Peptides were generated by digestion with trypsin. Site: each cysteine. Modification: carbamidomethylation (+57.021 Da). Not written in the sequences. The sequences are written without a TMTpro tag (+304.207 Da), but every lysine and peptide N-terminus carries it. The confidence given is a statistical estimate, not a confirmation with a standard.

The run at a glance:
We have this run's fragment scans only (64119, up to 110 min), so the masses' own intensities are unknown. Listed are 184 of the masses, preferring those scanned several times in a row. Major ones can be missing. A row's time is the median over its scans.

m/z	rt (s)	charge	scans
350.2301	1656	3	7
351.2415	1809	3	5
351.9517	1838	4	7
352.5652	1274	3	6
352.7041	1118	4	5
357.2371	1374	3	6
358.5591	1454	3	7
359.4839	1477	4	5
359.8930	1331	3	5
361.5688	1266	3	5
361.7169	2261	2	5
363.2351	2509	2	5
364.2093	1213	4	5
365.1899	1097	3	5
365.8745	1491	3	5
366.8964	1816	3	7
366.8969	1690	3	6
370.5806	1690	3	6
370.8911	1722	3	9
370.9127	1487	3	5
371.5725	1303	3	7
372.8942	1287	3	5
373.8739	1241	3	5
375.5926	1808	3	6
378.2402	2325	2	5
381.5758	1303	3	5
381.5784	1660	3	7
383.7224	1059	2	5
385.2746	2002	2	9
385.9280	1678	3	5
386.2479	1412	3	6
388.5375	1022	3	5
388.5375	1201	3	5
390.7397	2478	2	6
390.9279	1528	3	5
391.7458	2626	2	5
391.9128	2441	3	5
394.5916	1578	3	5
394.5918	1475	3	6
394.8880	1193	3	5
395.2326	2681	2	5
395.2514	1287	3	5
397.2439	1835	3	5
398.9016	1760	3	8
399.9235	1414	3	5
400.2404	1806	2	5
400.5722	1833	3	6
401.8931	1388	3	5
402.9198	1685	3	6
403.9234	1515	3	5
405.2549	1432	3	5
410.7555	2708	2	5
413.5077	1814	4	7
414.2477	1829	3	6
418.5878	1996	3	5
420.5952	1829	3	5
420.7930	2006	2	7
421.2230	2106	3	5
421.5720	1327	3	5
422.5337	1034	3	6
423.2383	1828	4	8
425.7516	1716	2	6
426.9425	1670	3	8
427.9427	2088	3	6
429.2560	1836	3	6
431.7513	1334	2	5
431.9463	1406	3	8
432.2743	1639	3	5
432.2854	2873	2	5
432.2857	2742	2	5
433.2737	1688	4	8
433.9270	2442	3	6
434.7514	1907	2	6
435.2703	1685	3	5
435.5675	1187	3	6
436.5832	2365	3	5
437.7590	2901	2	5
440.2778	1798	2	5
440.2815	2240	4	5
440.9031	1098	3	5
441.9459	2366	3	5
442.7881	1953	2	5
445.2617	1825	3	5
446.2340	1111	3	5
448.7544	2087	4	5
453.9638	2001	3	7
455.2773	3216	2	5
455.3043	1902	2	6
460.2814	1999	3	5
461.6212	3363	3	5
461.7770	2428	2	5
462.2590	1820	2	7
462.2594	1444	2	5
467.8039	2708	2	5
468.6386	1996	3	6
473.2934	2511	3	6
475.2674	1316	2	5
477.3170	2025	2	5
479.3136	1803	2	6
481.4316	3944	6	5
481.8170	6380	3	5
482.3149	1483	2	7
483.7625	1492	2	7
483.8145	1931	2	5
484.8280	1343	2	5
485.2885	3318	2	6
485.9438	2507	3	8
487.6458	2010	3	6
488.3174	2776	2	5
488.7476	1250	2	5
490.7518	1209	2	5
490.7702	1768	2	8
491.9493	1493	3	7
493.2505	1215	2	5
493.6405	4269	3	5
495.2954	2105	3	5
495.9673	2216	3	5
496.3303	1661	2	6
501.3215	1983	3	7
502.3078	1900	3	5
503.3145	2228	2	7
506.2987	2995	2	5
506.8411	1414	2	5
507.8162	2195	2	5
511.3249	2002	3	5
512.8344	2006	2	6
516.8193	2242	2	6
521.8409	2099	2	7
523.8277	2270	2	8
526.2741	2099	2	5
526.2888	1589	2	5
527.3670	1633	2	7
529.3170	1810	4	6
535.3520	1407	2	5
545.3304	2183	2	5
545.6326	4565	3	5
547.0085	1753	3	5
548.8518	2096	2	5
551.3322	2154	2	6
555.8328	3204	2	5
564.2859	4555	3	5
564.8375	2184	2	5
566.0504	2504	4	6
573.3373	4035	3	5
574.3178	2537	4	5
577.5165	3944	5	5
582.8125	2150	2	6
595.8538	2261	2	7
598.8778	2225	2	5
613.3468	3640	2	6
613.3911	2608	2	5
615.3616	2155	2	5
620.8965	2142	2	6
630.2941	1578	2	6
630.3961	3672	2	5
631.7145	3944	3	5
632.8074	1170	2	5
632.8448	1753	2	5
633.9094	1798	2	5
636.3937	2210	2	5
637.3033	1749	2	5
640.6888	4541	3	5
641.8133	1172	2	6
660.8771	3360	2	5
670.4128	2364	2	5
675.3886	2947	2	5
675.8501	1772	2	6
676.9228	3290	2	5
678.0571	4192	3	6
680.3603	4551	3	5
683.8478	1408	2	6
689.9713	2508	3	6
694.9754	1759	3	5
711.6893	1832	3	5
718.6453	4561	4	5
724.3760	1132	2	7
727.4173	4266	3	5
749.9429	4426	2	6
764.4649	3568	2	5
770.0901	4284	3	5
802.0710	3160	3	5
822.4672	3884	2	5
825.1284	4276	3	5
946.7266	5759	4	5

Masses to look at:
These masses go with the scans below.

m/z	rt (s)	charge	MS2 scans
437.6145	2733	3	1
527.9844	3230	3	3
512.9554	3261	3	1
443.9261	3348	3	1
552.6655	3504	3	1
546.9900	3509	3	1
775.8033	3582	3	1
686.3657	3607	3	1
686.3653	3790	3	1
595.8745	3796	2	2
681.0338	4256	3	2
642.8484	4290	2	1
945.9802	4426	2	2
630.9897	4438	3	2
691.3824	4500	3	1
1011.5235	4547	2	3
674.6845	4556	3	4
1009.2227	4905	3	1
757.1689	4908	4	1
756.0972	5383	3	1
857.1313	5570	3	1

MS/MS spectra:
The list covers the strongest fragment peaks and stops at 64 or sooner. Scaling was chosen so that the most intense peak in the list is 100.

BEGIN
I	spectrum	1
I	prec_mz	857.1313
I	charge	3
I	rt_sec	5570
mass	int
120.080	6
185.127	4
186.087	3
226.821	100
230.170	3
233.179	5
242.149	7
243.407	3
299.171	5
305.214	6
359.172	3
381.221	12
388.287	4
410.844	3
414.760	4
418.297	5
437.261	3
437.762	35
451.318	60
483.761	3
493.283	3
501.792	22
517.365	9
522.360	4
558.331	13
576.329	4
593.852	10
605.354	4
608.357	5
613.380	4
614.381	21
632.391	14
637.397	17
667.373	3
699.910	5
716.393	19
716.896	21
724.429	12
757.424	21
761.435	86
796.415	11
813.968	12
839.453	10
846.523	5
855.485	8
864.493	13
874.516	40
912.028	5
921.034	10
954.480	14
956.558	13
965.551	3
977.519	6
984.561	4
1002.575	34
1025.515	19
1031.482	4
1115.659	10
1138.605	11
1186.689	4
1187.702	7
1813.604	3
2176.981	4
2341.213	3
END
Suggested sequence: LVDEIQLANMLADDSWK
P(correct): 99%
Explained peaks: 185.13 (LA internal), 186.09 (AN internal), 242.15 (IQ internal), 299.17 (LAN internal), 305.21 (intact tag), 359.17 (NML internal), 418.30 (b1), 451.32 (y1), 517.37 (b2), 614.38 (b3-H2O), 632.39 (b3), 637.40 (y2), 724.43 (y3), 761.44 (b4), 839.45 (y4), 846.52 (a5), 874.52 (b5), 954.48 (y5), 984.56 (b6-H2O), 1002.58 (b6), 1025.52 (y6), 1115.66 (b7), 1138.61 (y7), 1186.69 (b8)

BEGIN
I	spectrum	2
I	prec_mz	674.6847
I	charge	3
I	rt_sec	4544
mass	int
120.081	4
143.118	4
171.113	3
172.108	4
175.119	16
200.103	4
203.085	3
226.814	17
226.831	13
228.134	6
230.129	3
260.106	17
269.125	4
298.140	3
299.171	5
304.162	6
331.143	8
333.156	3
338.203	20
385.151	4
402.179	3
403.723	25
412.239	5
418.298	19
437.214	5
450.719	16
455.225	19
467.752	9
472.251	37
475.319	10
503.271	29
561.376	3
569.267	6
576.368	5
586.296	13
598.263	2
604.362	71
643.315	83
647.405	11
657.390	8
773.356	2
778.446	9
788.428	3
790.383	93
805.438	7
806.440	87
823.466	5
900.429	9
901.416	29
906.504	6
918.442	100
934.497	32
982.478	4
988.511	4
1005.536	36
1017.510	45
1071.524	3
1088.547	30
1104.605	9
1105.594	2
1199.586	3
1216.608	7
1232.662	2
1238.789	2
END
Suggested sequence: LGEAMQAVQFGNPAER
P(correct): 99%
Explained peaks: 120.08 (immonium F), 143.12 (AV-CO internal), 171.11 (AV internal), 172.11 (QA-CO internal), 175.12 (y1), 200.10 (QA internal), 203.09 (AM internal), 228.13 (VQ internal), 260.11 (MQ internal), 269.13 (GNP internal), 298.14 (PAE internal), 299.17 (QAV internal), 304.16 (y2), 331.14 (AMQ internal), 333.16 (QFG internal), 402.18 (AMQA internal), 418.30 (b1), 450.72 (y8-H2O++), 455.23 (y4-NH3), 472.25 (y4), 475.32 (b2), 569.27 (y5-NH3), 576.37 (a3), 586.30 (y5), 604.36 (b3), 643.32 (y6), 657.39 (b4-H2O), 773.36 (y7-NH3), 778.45 (a5), 788.43 (b5-H2O), 790.38 (y7), 806.44 (b5), 900.43 (y8-H2O), 901.42 (y8-NH3), 906.50 (a6), 918.44 (y8), 934.50 (b6), 988.51 (b7-NH3), 1005.54 (b7), 1017.51 (y9), 1071.52 (y10-NH3), 1088.55 (y10), 1104.61 (b8), 1199.59 (y11-NH3), 1216.61 (y11), 1232.66 (b9)

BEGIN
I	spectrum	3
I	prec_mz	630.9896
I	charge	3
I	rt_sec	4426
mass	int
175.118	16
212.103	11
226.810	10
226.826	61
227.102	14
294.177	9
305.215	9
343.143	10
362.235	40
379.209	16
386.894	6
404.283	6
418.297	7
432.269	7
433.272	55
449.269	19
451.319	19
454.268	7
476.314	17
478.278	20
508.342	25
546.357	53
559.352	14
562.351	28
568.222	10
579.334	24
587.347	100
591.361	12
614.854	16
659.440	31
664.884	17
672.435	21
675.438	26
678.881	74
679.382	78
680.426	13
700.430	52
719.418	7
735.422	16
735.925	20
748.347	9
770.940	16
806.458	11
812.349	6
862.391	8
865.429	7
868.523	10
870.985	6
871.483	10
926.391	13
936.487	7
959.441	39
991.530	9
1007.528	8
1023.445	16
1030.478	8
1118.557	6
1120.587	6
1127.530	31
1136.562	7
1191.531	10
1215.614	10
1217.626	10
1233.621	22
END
Suggested sequence: GPQLPAPNMLM(+15.99)MDR
P(correct): 55%
Alternative assignments: GPQLPAPNMLMM(+15.99)DR [40%]
Localization is not certain.
Explained peaks (first sequence): 175.12 (y1), 305.22 (intact tag), 343.14 (PNM internal), 362.24 (b1), 559.35 (a3), 568.22 (y4), 587.35 (b3), 672.44 (a4), 700.43 (b4), 748.35 (y6-CH4SO), 812.35 (y6), 862.39 (y7-CH4SO), 868.52 (b6), 926.39 (y7), 959.44 (y8-CH4SO), 1023.45 (y8), 1030.48 (y9-CH4SO), 1127.53 (y10-CH4SO), 1191.53 (y10)

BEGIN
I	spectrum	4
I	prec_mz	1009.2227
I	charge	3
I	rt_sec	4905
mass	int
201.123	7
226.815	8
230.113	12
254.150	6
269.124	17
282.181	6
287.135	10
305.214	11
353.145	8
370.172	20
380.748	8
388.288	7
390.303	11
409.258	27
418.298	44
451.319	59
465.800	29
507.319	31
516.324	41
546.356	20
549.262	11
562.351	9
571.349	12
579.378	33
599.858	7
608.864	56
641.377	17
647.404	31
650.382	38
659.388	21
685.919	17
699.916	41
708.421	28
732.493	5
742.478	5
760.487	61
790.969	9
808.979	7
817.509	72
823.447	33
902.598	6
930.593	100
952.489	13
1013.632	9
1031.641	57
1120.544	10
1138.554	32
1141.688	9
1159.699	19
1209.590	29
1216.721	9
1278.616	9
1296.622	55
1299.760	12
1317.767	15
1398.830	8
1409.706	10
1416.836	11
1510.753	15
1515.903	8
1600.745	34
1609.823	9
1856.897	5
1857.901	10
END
Suggested sequence: LQTLGLTQGTVVTISAEGEDEQK
P(correct): 99%
Explained peaks: 201.12 (TV internal), 230.11 (QT internal), 269.12 (TQG-H2O internal), 287.14 (TQG internal), 305.21 (intact tag), 390.30 (a1), 418.30 (b1), 451.32 (y1), 546.36 (b2), 562.35 (y2-NH3), 579.38 (y2), 647.40 (b3), 708.42 (y3), 732.49 (a4), 742.48 (b4-H2O), 760.49 (b4), 817.51 (b5), 823.45 (y4), 902.60 (a6), 930.59 (b6), 952.49 (y5), 1013.63 (b7-H2O), 1031.64 (b7), 1120.54 (y7-H2O), 1138.55 (y7), 1141.69 (b8-H2O), 1159.70 (b8), 1209.59 (y8), 1216.72 (b9), 1278.62 (y9-H2O), 1296.62 (y9), 1299.76 (b10-H2O), 1317.77 (b10), 1398.83 (b11-H2O), 1409.71 (y10), 1416.84 (b11), 1510.75 (y11), 1515.90 (b12), 1609.82 (y12)

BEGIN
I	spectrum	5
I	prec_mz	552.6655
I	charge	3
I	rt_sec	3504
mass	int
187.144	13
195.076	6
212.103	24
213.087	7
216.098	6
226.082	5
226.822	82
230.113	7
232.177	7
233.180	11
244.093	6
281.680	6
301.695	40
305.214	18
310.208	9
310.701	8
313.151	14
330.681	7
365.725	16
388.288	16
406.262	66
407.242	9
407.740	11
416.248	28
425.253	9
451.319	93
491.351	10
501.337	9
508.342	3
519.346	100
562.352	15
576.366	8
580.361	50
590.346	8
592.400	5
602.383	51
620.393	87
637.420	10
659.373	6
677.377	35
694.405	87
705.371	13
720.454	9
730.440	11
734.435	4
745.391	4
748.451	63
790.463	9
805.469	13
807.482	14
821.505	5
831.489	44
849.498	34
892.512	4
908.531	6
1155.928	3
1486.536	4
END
Suggested sequence: TLTQTLNEK
P(correct): 99%
Explained peaks: 212.10 (TQ-H2O internal), 216.10 (NE-CO internal), 226.08 (NE-H2O internal), 230.11 (TQ internal), 244.09 (NE internal), 281.68 (y2-H2O++), 305.21 (intact tag), 406.26 (b1), 451.32 (y1), 491.35 (a2), 501.34 (b2-H2O), 519.35 (b2), 562.35 (y2-H2O), 580.36 (y2), 592.40 (a3), 602.38 (b3-H2O), 620.39 (b3), 677.38 (y3-NH3), 694.41 (y3), 720.45 (a4), 730.44 (b4-H2O), 748.45 (b4), 790.46 (y4-NH3), 807.48 (y4), 821.51 (a5), 831.49 (b5-H2O), 849.50 (b5), 908.53 (y5)

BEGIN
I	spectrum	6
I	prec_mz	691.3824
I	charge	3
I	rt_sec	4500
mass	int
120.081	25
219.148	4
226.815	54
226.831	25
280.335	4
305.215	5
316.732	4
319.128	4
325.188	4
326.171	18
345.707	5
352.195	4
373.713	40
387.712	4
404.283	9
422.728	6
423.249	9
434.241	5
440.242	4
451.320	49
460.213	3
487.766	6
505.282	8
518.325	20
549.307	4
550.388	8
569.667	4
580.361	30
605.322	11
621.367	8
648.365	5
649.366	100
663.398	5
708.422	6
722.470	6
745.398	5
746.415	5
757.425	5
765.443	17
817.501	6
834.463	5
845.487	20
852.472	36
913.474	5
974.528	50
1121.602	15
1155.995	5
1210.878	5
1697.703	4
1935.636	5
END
Suggested sequence: VNMPVEFVSGQEK
P(correct): 99%
Explained peaks: 120.08 (immonium F), 305.22 (intact tag), 326.17 (PVE internal), 345.71 (y3-H2O++), 404.28 (b1), 451.32 (y1), 518.33 (b2), 580.36 (y2), 605.32 (y8-H2O++), 621.37 (a3), 649.37 (b3), 708.42 (y3), 746.42 (b4), 765.44 (y4), 834.46 (y5-H2O), 845.49 (b5), 852.47 (y5), 974.53 (b6), 1121.60 (b7)

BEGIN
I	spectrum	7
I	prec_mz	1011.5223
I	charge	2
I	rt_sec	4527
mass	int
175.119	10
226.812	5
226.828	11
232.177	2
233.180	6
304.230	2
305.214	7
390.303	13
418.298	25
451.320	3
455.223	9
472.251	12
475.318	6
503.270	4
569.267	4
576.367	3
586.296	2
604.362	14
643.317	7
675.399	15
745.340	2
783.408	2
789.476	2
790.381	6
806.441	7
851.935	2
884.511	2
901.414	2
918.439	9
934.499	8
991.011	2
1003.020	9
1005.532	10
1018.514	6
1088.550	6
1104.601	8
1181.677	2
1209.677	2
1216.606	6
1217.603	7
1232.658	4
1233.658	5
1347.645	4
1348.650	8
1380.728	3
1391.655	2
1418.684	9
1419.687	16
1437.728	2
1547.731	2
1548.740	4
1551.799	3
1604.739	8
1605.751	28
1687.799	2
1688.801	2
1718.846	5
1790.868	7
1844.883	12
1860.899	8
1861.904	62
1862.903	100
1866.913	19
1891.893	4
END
Same neutral mass as scan 2, at another charge and at about the same time. Recurring here: that scan's y1, y4, y5, y6, y7, y8, y10 and y11.
Suggested sequence: LGEAMQAVQFGNPAER
P(correct): 99%
Explained peaks: 175.12 (y1), 305.21 (intact tag), 390.30 (a1), 418.30 (b1), 455.22 (y4-NH3), 472.25 (y4), 475.32 (b2), 569.27 (y5-NH3), 576.37 (a3), 586.30 (y5), 604.36 (b3), 643.32 (y6), 675.40 (b4), 790.38 (y7), 806.44 (b5), 901.41 (y8-NH3), 918.44 (y8), 934.50 (b6), 1003.02 (parent-NH3++), 1005.53 (b7), 1088.55 (y10), 1104.60 (b8), 1216.61 (y11), 1217.60 (y11 isotope), 1232.66 (b9), 1233.66 (b9 isotope), 1347.65 (y12), 1418.68 (y13), 1547.73 (y14), 1604.74 (y15)

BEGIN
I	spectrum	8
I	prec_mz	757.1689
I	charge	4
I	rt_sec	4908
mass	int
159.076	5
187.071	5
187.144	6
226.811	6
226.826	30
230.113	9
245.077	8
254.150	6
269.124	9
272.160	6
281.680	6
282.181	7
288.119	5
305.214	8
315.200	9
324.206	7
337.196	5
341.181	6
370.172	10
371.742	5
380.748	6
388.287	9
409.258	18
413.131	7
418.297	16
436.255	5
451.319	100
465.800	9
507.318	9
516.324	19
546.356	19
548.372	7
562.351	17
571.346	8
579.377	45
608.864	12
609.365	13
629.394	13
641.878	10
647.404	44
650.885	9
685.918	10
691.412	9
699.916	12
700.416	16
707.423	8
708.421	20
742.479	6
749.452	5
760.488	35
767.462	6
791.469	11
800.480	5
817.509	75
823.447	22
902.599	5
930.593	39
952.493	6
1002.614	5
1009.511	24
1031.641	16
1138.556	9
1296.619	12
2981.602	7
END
The same neutral mass as scan 4, in a different charge state and at about the same time. Shared peaks include scan 4's b7, y1, y2, y3, y4, y5, y7 and y9.
Suggested sequence: LQTLGLTQGTVVTISAEGEDEQK
P(correct): 99%
Explained peaks: 159.08 (GT internal), 187.07 (EG internal), 230.11 (QT internal), 245.08 (ED internal), 254.15 (TLG-H2O internal), 272.16 (TLG internal), 281.68 (y2-NH3++), 288.12 (SAE internal), 305.21 (intact tag), 418.30 (b1), 451.32 (y1), 546.36 (b2), 562.35 (y2-NH3), 579.38 (y2), 629.39 (b3-H2O), 647.40 (b3), 708.42 (y3), 742.48 (b4-H2O), 760.49 (b4), 800.48 (b5-NH3), 817.51 (b5), 823.45 (y4), 902.60 (a6), 930.59 (b6), 952.49 (y5), 1009.51 (y6), 1031.64 (b7), 1138.56 (y7), 1296.62 (y9)

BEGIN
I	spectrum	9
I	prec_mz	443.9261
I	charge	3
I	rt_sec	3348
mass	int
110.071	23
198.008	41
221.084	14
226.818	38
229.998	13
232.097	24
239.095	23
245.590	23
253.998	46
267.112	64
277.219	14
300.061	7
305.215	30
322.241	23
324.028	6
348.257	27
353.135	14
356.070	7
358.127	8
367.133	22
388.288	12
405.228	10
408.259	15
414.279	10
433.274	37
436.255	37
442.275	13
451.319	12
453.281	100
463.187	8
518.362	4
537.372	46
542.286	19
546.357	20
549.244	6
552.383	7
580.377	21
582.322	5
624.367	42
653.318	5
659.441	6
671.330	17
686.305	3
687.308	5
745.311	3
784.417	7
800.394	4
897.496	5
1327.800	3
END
Suggested sequence: QLIEHMVR
P(correct): 99%
Explained peaks: 110.07 (immonium H), 305.22 (intact tag), 405.23 (y3), 433.27 (b1), 518.36 (a2), 542.29 (y4), 546.36 (b2), 653.32 (y5-H2O), 659.44 (b3), 671.33 (y5), 784.42 (y6), 897.50 (y7)

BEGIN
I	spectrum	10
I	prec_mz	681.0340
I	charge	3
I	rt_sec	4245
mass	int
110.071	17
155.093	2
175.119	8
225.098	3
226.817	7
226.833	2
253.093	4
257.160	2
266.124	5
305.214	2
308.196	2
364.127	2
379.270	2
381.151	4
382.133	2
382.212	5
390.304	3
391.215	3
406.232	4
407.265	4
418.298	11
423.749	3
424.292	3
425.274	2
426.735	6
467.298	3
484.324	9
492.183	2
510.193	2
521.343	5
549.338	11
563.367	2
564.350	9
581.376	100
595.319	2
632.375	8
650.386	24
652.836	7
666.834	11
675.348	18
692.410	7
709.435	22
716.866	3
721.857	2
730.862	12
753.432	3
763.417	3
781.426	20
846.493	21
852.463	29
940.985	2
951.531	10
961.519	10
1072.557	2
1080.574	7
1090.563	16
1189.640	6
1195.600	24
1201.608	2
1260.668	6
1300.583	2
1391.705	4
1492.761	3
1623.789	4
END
Suggested sequence: IMTMAVEDHQPPLVR
P(correct): 99%
Explained peaks: 110.07 (immonium H), 175.12 (y1), 225.10 (DH-CO internal), 253.09 (DH internal), 257.16 (y2-NH3), 266.12 (HQ internal), 305.21 (intact tag), 308.20 (PPL internal), 364.13 (EDH-H2O internal), 381.15 (DHQ internal), 382.13 (EDH internal), 390.30 (a1), 407.27 (PPLV internal), 418.30 (b1), 423.75 (y7++), 467.30 (y4-NH3), 484.32 (y4), 510.19 (EDHQ internal), 521.34 (a2), 549.34 (b2), 564.35 (y5-NH3), 581.38 (y5), 595.32 (y10++), 632.38 (b3-H2O), 650.39 (b3), 666.83 (b9++), 692.41 (y6-NH3), 709.44 (y6), 721.86 (b10-H2O++), 730.86 (b10++), 753.43 (a4), 763.42 (b4-H2O), 781.43 (b4), 846.49 (y7), 852.46 (b5), 951.53 (b6), 961.52 (y8), 1072.56 (y9-H2O), 1080.57 (b7), 1090.56 (y9), 1189.64 (y10), 1195.60 (b8), 1260.67 (y11), 1391.71 (y12), 1492.76 (y13), 1623.79 (y14)

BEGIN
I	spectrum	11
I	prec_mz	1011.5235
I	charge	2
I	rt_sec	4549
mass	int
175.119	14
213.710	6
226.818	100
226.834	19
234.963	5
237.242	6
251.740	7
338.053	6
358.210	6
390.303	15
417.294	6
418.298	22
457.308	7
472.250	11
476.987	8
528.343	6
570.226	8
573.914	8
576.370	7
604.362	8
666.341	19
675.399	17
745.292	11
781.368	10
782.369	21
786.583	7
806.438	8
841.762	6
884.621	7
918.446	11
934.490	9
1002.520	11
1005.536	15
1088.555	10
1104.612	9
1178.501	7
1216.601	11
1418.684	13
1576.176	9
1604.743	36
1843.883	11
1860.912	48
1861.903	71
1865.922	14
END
Same neutral mass as scan 2, in a different charge state and at about the same time. Shared peaks include scan 2's b6, b7, b8, y1, y4, y8, y10 and y11.
Suggested sequence: LGEAMQAVQFGNPAER
P(correct): 99%
Explained peaks: 175.12 (y1), 390.30 (a1), 418.30 (b1), 457.31 (b2-H2O), 472.25 (y4), 576.37 (a3), 604.36 (b3), 675.40 (b4), 806.44 (b5), 918.45 (y8), 934.49 (b6), 1002.52 (parent-H2O++), 1005.54 (b7), 1088.56 (y10), 1104.61 (b8), 1216.60 (y11), 1418.68 (y13), 1604.74 (y15)

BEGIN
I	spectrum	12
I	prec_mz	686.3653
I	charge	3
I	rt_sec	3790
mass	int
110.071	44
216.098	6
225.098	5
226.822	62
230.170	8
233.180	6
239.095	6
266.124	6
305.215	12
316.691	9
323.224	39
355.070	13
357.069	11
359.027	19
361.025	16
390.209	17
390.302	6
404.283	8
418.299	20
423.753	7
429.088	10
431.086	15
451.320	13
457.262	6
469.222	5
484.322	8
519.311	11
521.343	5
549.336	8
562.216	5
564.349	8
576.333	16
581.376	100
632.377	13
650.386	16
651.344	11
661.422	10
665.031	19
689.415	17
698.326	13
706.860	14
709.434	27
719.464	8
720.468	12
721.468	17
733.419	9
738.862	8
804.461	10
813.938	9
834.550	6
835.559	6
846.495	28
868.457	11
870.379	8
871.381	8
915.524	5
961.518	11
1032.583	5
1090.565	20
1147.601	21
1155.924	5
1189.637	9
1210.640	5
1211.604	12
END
Against scan 10, the neutral mass is about 15.99 Da heavier. Shared peaks include that scan's y4, y5, y6, y7, y7++, y8, y9 and y10. Moved by the same mass, divided by the ion's charge: scan 10's b5 to 868.46, b8 to 1211.60, b10++ to 738.86.
Suggested sequence: IMTM(+15.99)AVEDHQPPLVR
P(correct): 99%
Explained peaks: 110.07 (immonium H), 266.12 (HQ internal), 305.22 (intact tag), 390.30 (a1), 418.30 (b1), 423.75 (y7++), 484.32 (y4), 521.34 (a2), 549.34 (b2), 564.35 (y5-NH3), 581.38 (y5), 632.38 (b3-H2O), 650.39 (b3), 665.03 (parent-CH4SO+++), 709.43 (y6), 733.42 (b4-CH4SO), 738.86 (b10++), 804.46 (b5-CH4SO), 846.50 (y7), 868.46 (b5), 961.52 (y8), 1090.57 (y9), 1147.60 (b8-CH4SO), 1189.64 (y10), 1211.60 (b8)

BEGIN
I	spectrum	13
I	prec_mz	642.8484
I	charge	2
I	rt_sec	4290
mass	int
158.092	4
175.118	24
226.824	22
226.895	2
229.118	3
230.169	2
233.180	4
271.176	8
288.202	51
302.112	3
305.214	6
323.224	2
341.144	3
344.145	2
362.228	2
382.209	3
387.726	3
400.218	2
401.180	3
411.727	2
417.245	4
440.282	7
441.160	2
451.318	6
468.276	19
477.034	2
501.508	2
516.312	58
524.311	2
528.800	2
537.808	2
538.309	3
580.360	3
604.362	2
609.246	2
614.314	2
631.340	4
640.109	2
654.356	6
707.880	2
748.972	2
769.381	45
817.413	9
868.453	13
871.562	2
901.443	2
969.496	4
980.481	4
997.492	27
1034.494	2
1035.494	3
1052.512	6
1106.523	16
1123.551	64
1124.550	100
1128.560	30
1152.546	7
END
Suggested sequence: YWDVELR
P(correct): 99%
Explained peaks: 158.09 (y1-NH3), 175.12 (y1), 229.12 (VE internal), 271.18 (y2-NH3), 288.20 (y2), 302.11 (WD internal), 305.21 (intact tag), 344.15 (DVE internal), 400.22 (y3-NH3), 401.18 (WDV internal), 417.25 (y3), 440.28 (a1), 468.28 (b1), 516.31 (y4), 614.31 (y5-NH3), 631.34 (y5), 654.36 (b2), 769.38 (b3), 817.41 (y6), 868.45 (b4), 969.50 (a5), 997.49 (b5)

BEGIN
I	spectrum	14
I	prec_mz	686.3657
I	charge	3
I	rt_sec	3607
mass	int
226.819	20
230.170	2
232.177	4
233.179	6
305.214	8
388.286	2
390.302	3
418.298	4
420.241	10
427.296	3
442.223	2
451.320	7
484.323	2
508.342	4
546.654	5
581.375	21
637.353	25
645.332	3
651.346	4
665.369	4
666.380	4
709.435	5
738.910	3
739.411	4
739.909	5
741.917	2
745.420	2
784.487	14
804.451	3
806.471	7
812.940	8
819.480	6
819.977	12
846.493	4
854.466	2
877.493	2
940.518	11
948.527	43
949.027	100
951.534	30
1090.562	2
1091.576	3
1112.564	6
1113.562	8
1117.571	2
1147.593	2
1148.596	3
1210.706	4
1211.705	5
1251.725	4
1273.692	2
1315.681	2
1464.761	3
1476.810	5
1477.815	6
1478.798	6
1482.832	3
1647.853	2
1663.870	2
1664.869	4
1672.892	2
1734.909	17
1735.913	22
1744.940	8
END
Same precursor as scan 12, but 3 min earlier. A modification may sit on another residue here, which would move the fragments between the two sites. Shared peaks include scan 12's b1, y4, y5, y6, y7 and y9.
Suggested sequence: IM(+15.99)TMAVEDHQPPLVR
P(correct): 85%
Alternative assignments: another sequence or form [15%]
Explained peaks: 305.21 (intact tag), 390.30 (a1), 418.30 (b1), 484.32 (y4), 581.38 (y5), 666.38 (b3), 709.44 (y6), 846.49 (y7), 1090.56 (y9), 1147.59 (b8-CH4SO), 1148.60 (b8-CH4SO isotope)

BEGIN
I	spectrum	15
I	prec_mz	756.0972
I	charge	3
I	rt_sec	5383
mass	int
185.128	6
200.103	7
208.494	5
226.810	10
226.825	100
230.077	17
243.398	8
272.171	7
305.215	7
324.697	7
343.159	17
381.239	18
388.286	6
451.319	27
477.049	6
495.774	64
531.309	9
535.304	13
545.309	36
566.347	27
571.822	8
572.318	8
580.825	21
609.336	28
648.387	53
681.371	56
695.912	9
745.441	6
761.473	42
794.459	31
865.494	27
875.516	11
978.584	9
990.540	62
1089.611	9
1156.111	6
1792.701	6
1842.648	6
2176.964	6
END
Suggested sequence: TELLNDVAGALALDDK
P(correct): 99%
Explained peaks: 185.13 (AL internal), 200.10 (AGA internal), 230.08 (ND internal), 305.22 (intact tag), 343.16 (LND internal), 451.32 (y1), 535.30 (b2), 545.31 (y8-NH3++), 566.35 (y2), 580.83 (y9-NH3++), 648.39 (b3), 681.37 (y3), 761.47 (b4), 794.46 (y4), 865.49 (y5), 875.52 (b5), 978.58 (y6), 990.54 (b6), 1089.61 (b7)

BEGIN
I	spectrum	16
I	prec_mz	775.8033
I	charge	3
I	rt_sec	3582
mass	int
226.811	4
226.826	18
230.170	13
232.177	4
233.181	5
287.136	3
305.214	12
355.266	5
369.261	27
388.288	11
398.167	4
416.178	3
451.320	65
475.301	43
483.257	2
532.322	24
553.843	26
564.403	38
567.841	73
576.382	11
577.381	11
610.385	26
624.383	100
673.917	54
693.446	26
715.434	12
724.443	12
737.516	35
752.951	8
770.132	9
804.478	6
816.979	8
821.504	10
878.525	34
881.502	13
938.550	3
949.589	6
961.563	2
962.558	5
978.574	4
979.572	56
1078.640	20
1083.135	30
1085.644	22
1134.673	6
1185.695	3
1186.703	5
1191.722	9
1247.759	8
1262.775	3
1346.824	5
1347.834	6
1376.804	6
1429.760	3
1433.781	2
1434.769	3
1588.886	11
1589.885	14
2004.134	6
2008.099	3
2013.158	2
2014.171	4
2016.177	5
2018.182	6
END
Suggested sequence: KPDNALVTGQELK
P(correct): 99%
Explained peaks: 287.14 (TGQ internal), 305.21 (intact tag), 369.26 (b1++), 398.17 (PDNA internal), 416.18 (TGQE internal), 451.32 (y1), 475.30 (b3++), 532.32 (b4++), 564.40 (y2), 567.84 (b5++), 624.38 (b6++), 673.92 (b7++), 693.45 (y3), 715.43 (b8-H2O++), 724.44 (b8++), 737.52 (b1), 752.95 (b9++), 770.13 (parent-NH3+++), 804.48 (y4-NH3), 816.98 (b10++), 821.50 (y4), 878.53 (y5), 881.50 (b11++), 949.59 (b3), 961.56 (y6-H2O), 979.57 (y6), 1078.64 (y7), 1134.67 (b5), 1191.72 (y8), 1247.76 (b6), 1346.82 (b7), 1347.83 (b7 isotope), 1376.80 (y10), 1588.89 (y12), 1589.89 (y12 isotope)

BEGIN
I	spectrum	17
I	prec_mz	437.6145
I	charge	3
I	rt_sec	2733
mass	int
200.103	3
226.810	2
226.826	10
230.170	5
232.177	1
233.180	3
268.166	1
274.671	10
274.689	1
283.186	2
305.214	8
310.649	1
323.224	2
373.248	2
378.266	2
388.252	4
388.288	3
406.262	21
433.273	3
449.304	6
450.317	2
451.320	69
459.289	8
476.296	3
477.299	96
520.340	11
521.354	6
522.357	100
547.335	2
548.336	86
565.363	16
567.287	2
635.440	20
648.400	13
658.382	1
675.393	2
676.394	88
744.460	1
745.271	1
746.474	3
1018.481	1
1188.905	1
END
Suggested sequence: TAAQIAK
P(correct): 98%
Explained peaks: 200.10 (AQ internal), 305.21 (intact tag), 378.27 (a1), 406.26 (b1), 449.30 (a2), 451.32 (y1), 459.29 (b2-H2O), 477.30 (b2), 520.34 (a3), 522.36 (y2), 548.34 (b3), 635.44 (y3), 648.40 (a4), 658.38 (b4-H2O), 676.39 (b4), 746.47 (y4-NH3)

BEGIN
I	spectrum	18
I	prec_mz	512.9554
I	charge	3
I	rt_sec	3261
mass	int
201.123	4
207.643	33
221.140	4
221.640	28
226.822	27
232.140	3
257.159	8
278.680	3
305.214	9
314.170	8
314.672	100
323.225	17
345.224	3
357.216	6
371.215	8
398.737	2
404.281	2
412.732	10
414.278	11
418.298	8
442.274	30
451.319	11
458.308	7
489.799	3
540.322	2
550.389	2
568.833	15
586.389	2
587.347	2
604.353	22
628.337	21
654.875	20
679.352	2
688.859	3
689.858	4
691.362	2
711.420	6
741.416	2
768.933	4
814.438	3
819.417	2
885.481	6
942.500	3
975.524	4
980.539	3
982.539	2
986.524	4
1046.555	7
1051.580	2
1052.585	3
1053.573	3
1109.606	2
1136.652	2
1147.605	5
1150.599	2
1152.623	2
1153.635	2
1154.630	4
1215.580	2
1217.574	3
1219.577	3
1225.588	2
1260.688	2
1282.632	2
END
Suggested sequence: HADLDTEK
P(correct): 85%
Alternative assignments: another sequence or form [15%]
Explained peaks: 221.64 (b1++), 257.16 (b2++), 305.21 (intact tag), 314.67 (b3++), 371.22 (b4++), 414.28 (a1), 442.27 (b1), 451.32 (y1), 628.34 (b3), 741.42 (b4), 768.93 (parent++)

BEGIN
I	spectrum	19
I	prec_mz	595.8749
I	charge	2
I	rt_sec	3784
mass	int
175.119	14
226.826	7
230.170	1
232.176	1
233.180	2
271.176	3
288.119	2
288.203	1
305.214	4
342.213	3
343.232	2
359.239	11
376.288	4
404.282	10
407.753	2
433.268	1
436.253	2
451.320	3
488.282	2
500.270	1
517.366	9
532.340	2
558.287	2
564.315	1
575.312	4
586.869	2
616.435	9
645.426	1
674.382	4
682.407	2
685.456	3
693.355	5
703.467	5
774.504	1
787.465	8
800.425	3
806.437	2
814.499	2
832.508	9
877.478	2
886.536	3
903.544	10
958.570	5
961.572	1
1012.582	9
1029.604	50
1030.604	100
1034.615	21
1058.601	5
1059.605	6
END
Suggested sequence: VIVSEALR
P(correct): 99%
Explained peaks: 175.12 (y1), 271.18 (y2-NH3), 288.12 (SEA internal), 288.20 (y2), 305.21 (intact tag), 342.21 (y3-NH3), 359.24 (y3), 376.29 (a1), 404.28 (b1), 488.28 (y4), 517.37 (b2), 558.29 (y5-NH3), 575.31 (y5), 586.87 (parent-H2O++), 616.44 (b3), 674.38 (y6), 685.46 (b4-H2O), 703.47 (b4), 787.47 (y7), 814.50 (b5-H2O), 832.51 (b5), 903.54 (b6)

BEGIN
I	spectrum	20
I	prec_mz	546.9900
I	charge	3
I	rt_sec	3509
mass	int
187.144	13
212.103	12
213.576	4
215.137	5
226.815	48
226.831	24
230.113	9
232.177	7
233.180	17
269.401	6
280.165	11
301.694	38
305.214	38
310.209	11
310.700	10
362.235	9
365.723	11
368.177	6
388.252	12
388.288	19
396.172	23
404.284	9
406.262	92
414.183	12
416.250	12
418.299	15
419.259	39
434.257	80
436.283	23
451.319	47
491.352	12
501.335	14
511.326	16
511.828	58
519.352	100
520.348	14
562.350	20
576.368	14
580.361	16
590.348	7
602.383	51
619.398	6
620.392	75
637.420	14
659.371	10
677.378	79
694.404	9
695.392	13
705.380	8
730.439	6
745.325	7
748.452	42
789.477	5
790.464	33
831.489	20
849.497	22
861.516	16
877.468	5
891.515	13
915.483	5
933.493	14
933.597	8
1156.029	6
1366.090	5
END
Compared with scan 5, this peptide measures about 17.03 Da lighter. Shared peaks include scan 5's b1, b2, b3, b4, b5, y1 and y2. Shifted by that mass: scan 5's y3 to 677.38, y4 to 790.46, y5 to 891.52.
Suggested sequence: TLTQTLN(-17.03)EK
P(correct): 75%
Alternative assignments: another sequence or form [25%]
Explained peaks: 187.14 (LT-CO internal), 212.10 (TQ-H2O internal), 215.14 (LT internal), 230.11 (TQ internal), 305.21 (intact tag), 406.26 (b1), 451.32 (y1), 491.35 (a2), 501.34 (b2-H2O), 519.35 (b2), 562.35 (y2-H2O), 580.36 (y2), 602.38 (b3-H2O), 620.39 (b3), 659.37 (y3-H2O), 677.38 (y3), 730.44 (b4-H2O), 748.45 (b4), 790.46 (y4), 831.49 (b5-H2O), 849.50 (b5), 891.52 (y5)

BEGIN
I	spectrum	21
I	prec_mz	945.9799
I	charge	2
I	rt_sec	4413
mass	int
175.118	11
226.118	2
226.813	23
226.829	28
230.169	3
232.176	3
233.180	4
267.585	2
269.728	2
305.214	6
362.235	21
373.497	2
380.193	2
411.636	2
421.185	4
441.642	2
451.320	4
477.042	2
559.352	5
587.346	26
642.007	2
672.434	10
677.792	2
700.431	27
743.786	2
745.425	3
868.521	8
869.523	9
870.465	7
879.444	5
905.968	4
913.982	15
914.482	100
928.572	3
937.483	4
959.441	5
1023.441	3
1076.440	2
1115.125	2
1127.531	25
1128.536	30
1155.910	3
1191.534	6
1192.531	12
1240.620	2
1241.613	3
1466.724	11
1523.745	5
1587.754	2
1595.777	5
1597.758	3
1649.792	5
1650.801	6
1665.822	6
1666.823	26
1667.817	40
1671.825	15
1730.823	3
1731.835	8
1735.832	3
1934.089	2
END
Suggested sequence: GPQLPAPNMLM(+15.99)MDR
P(correct): 45%
Alternative assignments: GPQLPAPNM(+15.99)LMMDR [40%]; another sequence or form [15%]
Localization is not certain.
Explained peaks (first sequence): 175.12 (y1), 305.21 (intact tag), 362.24 (b1), 421.19 (y3), 559.35 (a3), 587.35 (b3), 672.43 (a4), 700.43 (b4), 868.52 (b6), 913.98 (parent-CH4SO++), 959.44 (y8-CH4SO), 1023.44 (y8), 1127.53 (y10-CH4SO), 1128.54 (y10-CH4SO isotope), 1191.53 (y10), 1240.62 (y11-CH4SO), 1241.61 (y11-CH4SO isotope)

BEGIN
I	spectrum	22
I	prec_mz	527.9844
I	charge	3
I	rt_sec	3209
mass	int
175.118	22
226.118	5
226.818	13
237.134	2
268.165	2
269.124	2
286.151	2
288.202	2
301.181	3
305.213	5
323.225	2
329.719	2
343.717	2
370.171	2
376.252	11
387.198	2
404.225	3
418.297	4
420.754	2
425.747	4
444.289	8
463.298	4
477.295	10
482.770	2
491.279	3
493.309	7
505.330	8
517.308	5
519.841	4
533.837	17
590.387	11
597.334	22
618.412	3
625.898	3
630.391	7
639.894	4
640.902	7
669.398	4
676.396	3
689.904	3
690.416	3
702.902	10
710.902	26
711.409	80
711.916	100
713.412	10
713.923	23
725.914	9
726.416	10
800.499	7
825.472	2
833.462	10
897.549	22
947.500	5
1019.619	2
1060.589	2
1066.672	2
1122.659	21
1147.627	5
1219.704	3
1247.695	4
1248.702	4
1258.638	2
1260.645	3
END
Suggested sequence: LSINPRPPVER
P(correct): 99%
Explained peaks: 175.12 (y1), 286.15 (y2-H2O), 305.21 (intact tag), 418.30 (b1), 425.75 (y7++), 482.77 (y8++), 493.31 (b6++), 505.33 (b2), 597.33 (y5), 618.41 (b3), 639.89 (b9++), 833.46 (y7-NH3), 947.50 (y8-NH3), 1060.59 (y9-NH3), 1147.63 (y10-NH3)
Probable co-eluting peptide: RPQPGLLLTQR/3 at m/z 528.33, with 404.23 (y3), 517.31 (y4), 630.39 (y5), 800.50 (y7), 897.55 (y8), 1066.67 (b7), 1122.66 (y10)

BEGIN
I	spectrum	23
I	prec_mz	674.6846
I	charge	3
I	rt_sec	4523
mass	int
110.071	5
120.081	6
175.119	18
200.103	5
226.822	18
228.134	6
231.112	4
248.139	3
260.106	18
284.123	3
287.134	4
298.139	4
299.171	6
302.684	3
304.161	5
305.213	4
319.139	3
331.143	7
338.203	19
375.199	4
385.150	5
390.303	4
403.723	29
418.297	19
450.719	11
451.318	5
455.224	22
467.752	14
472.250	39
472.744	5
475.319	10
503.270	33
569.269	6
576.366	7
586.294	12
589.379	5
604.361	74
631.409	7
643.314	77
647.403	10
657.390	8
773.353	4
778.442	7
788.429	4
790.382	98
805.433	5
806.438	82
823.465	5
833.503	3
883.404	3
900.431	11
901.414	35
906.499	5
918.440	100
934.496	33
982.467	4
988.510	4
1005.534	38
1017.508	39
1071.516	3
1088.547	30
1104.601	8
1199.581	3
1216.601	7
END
The same precursor as scan 2 and at about the same time. The peaks in common include scan 2's y4, y5, y6, y7, y8, y9, y10 and y11.
Suggested sequence: LGEAMQAVQFGNPAER
P(correct): 99%
Explained peaks: 120.08 (immonium F), 175.12 (y1), 200.10 (QA internal), 228.13 (VQ internal), 260.11 (MQ internal), 287.13 (y2-NH3), 298.14 (PAE internal), 299.17 (QAV internal), 304.16 (y2), 305.21 (intact tag), 319.14 (FGN internal), 331.14 (AMQ internal), 375.20 (y3), 390.30 (a1), 418.30 (b1), 450.72 (y8-H2O++), 455.22 (y4-NH3), 472.25 (y4), 475.32 (b2), 569.27 (y5-NH3), 576.37 (a3), 586.29 (y5), 604.36 (b3), 643.31 (y6), 657.39 (b4-H2O), 773.35 (y7-NH3), 778.44 (a5), 788.43 (b5-H2O), 790.38 (y7), 806.44 (b5), 900.43 (y8-H2O), 901.41 (y8-NH3), 906.50 (a6), 918.44 (y8), 934.50 (b6), 988.51 (b7-NH3), 1005.53 (b7), 1017.51 (y9), 1071.52 (y10-NH3), 1088.55 (y10), 1104.60 (b8), 1199.58 (y11-NH3), 1216.60 (y11)

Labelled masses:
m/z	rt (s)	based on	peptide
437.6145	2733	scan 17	TAAQIAK
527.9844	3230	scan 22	LSINPRPPVER
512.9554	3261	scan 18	HADLDTEK
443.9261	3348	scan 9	QLIEHMVR
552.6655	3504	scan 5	TLTQTLNEK
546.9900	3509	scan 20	TLTQTLN(-17.03)EK (uncertain)
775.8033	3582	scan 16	KPDNALVTGQELK
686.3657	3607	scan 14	IM(+15.99)TMAVEDHQPPLVR
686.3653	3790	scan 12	IMTM(+15.99)AVEDHQPPLVR
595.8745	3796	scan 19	VIVSEALR
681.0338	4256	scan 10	IMTMAVEDHQPPLVR
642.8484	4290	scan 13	YWDVELR
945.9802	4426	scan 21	GPQLPAPNMLM(+15.99)MDR (site uncertain)
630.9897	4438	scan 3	GPQLPAPNMLM(+15.99)MDR (site uncertain)
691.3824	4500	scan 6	VNMPVEFVSGQEK
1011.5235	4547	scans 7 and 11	LGEAMQAVQFGNPAER
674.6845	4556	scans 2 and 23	LGEAMQAVQFGNPAER
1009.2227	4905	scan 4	LQTLGLTQGTVVTISAEGEDEQK
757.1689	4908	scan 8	LQTLGLTQGTVVTISAEGEDEQK
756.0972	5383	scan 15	TELLNDVAGALALDDK
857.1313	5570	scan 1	LVDEIQLANMLADDSWK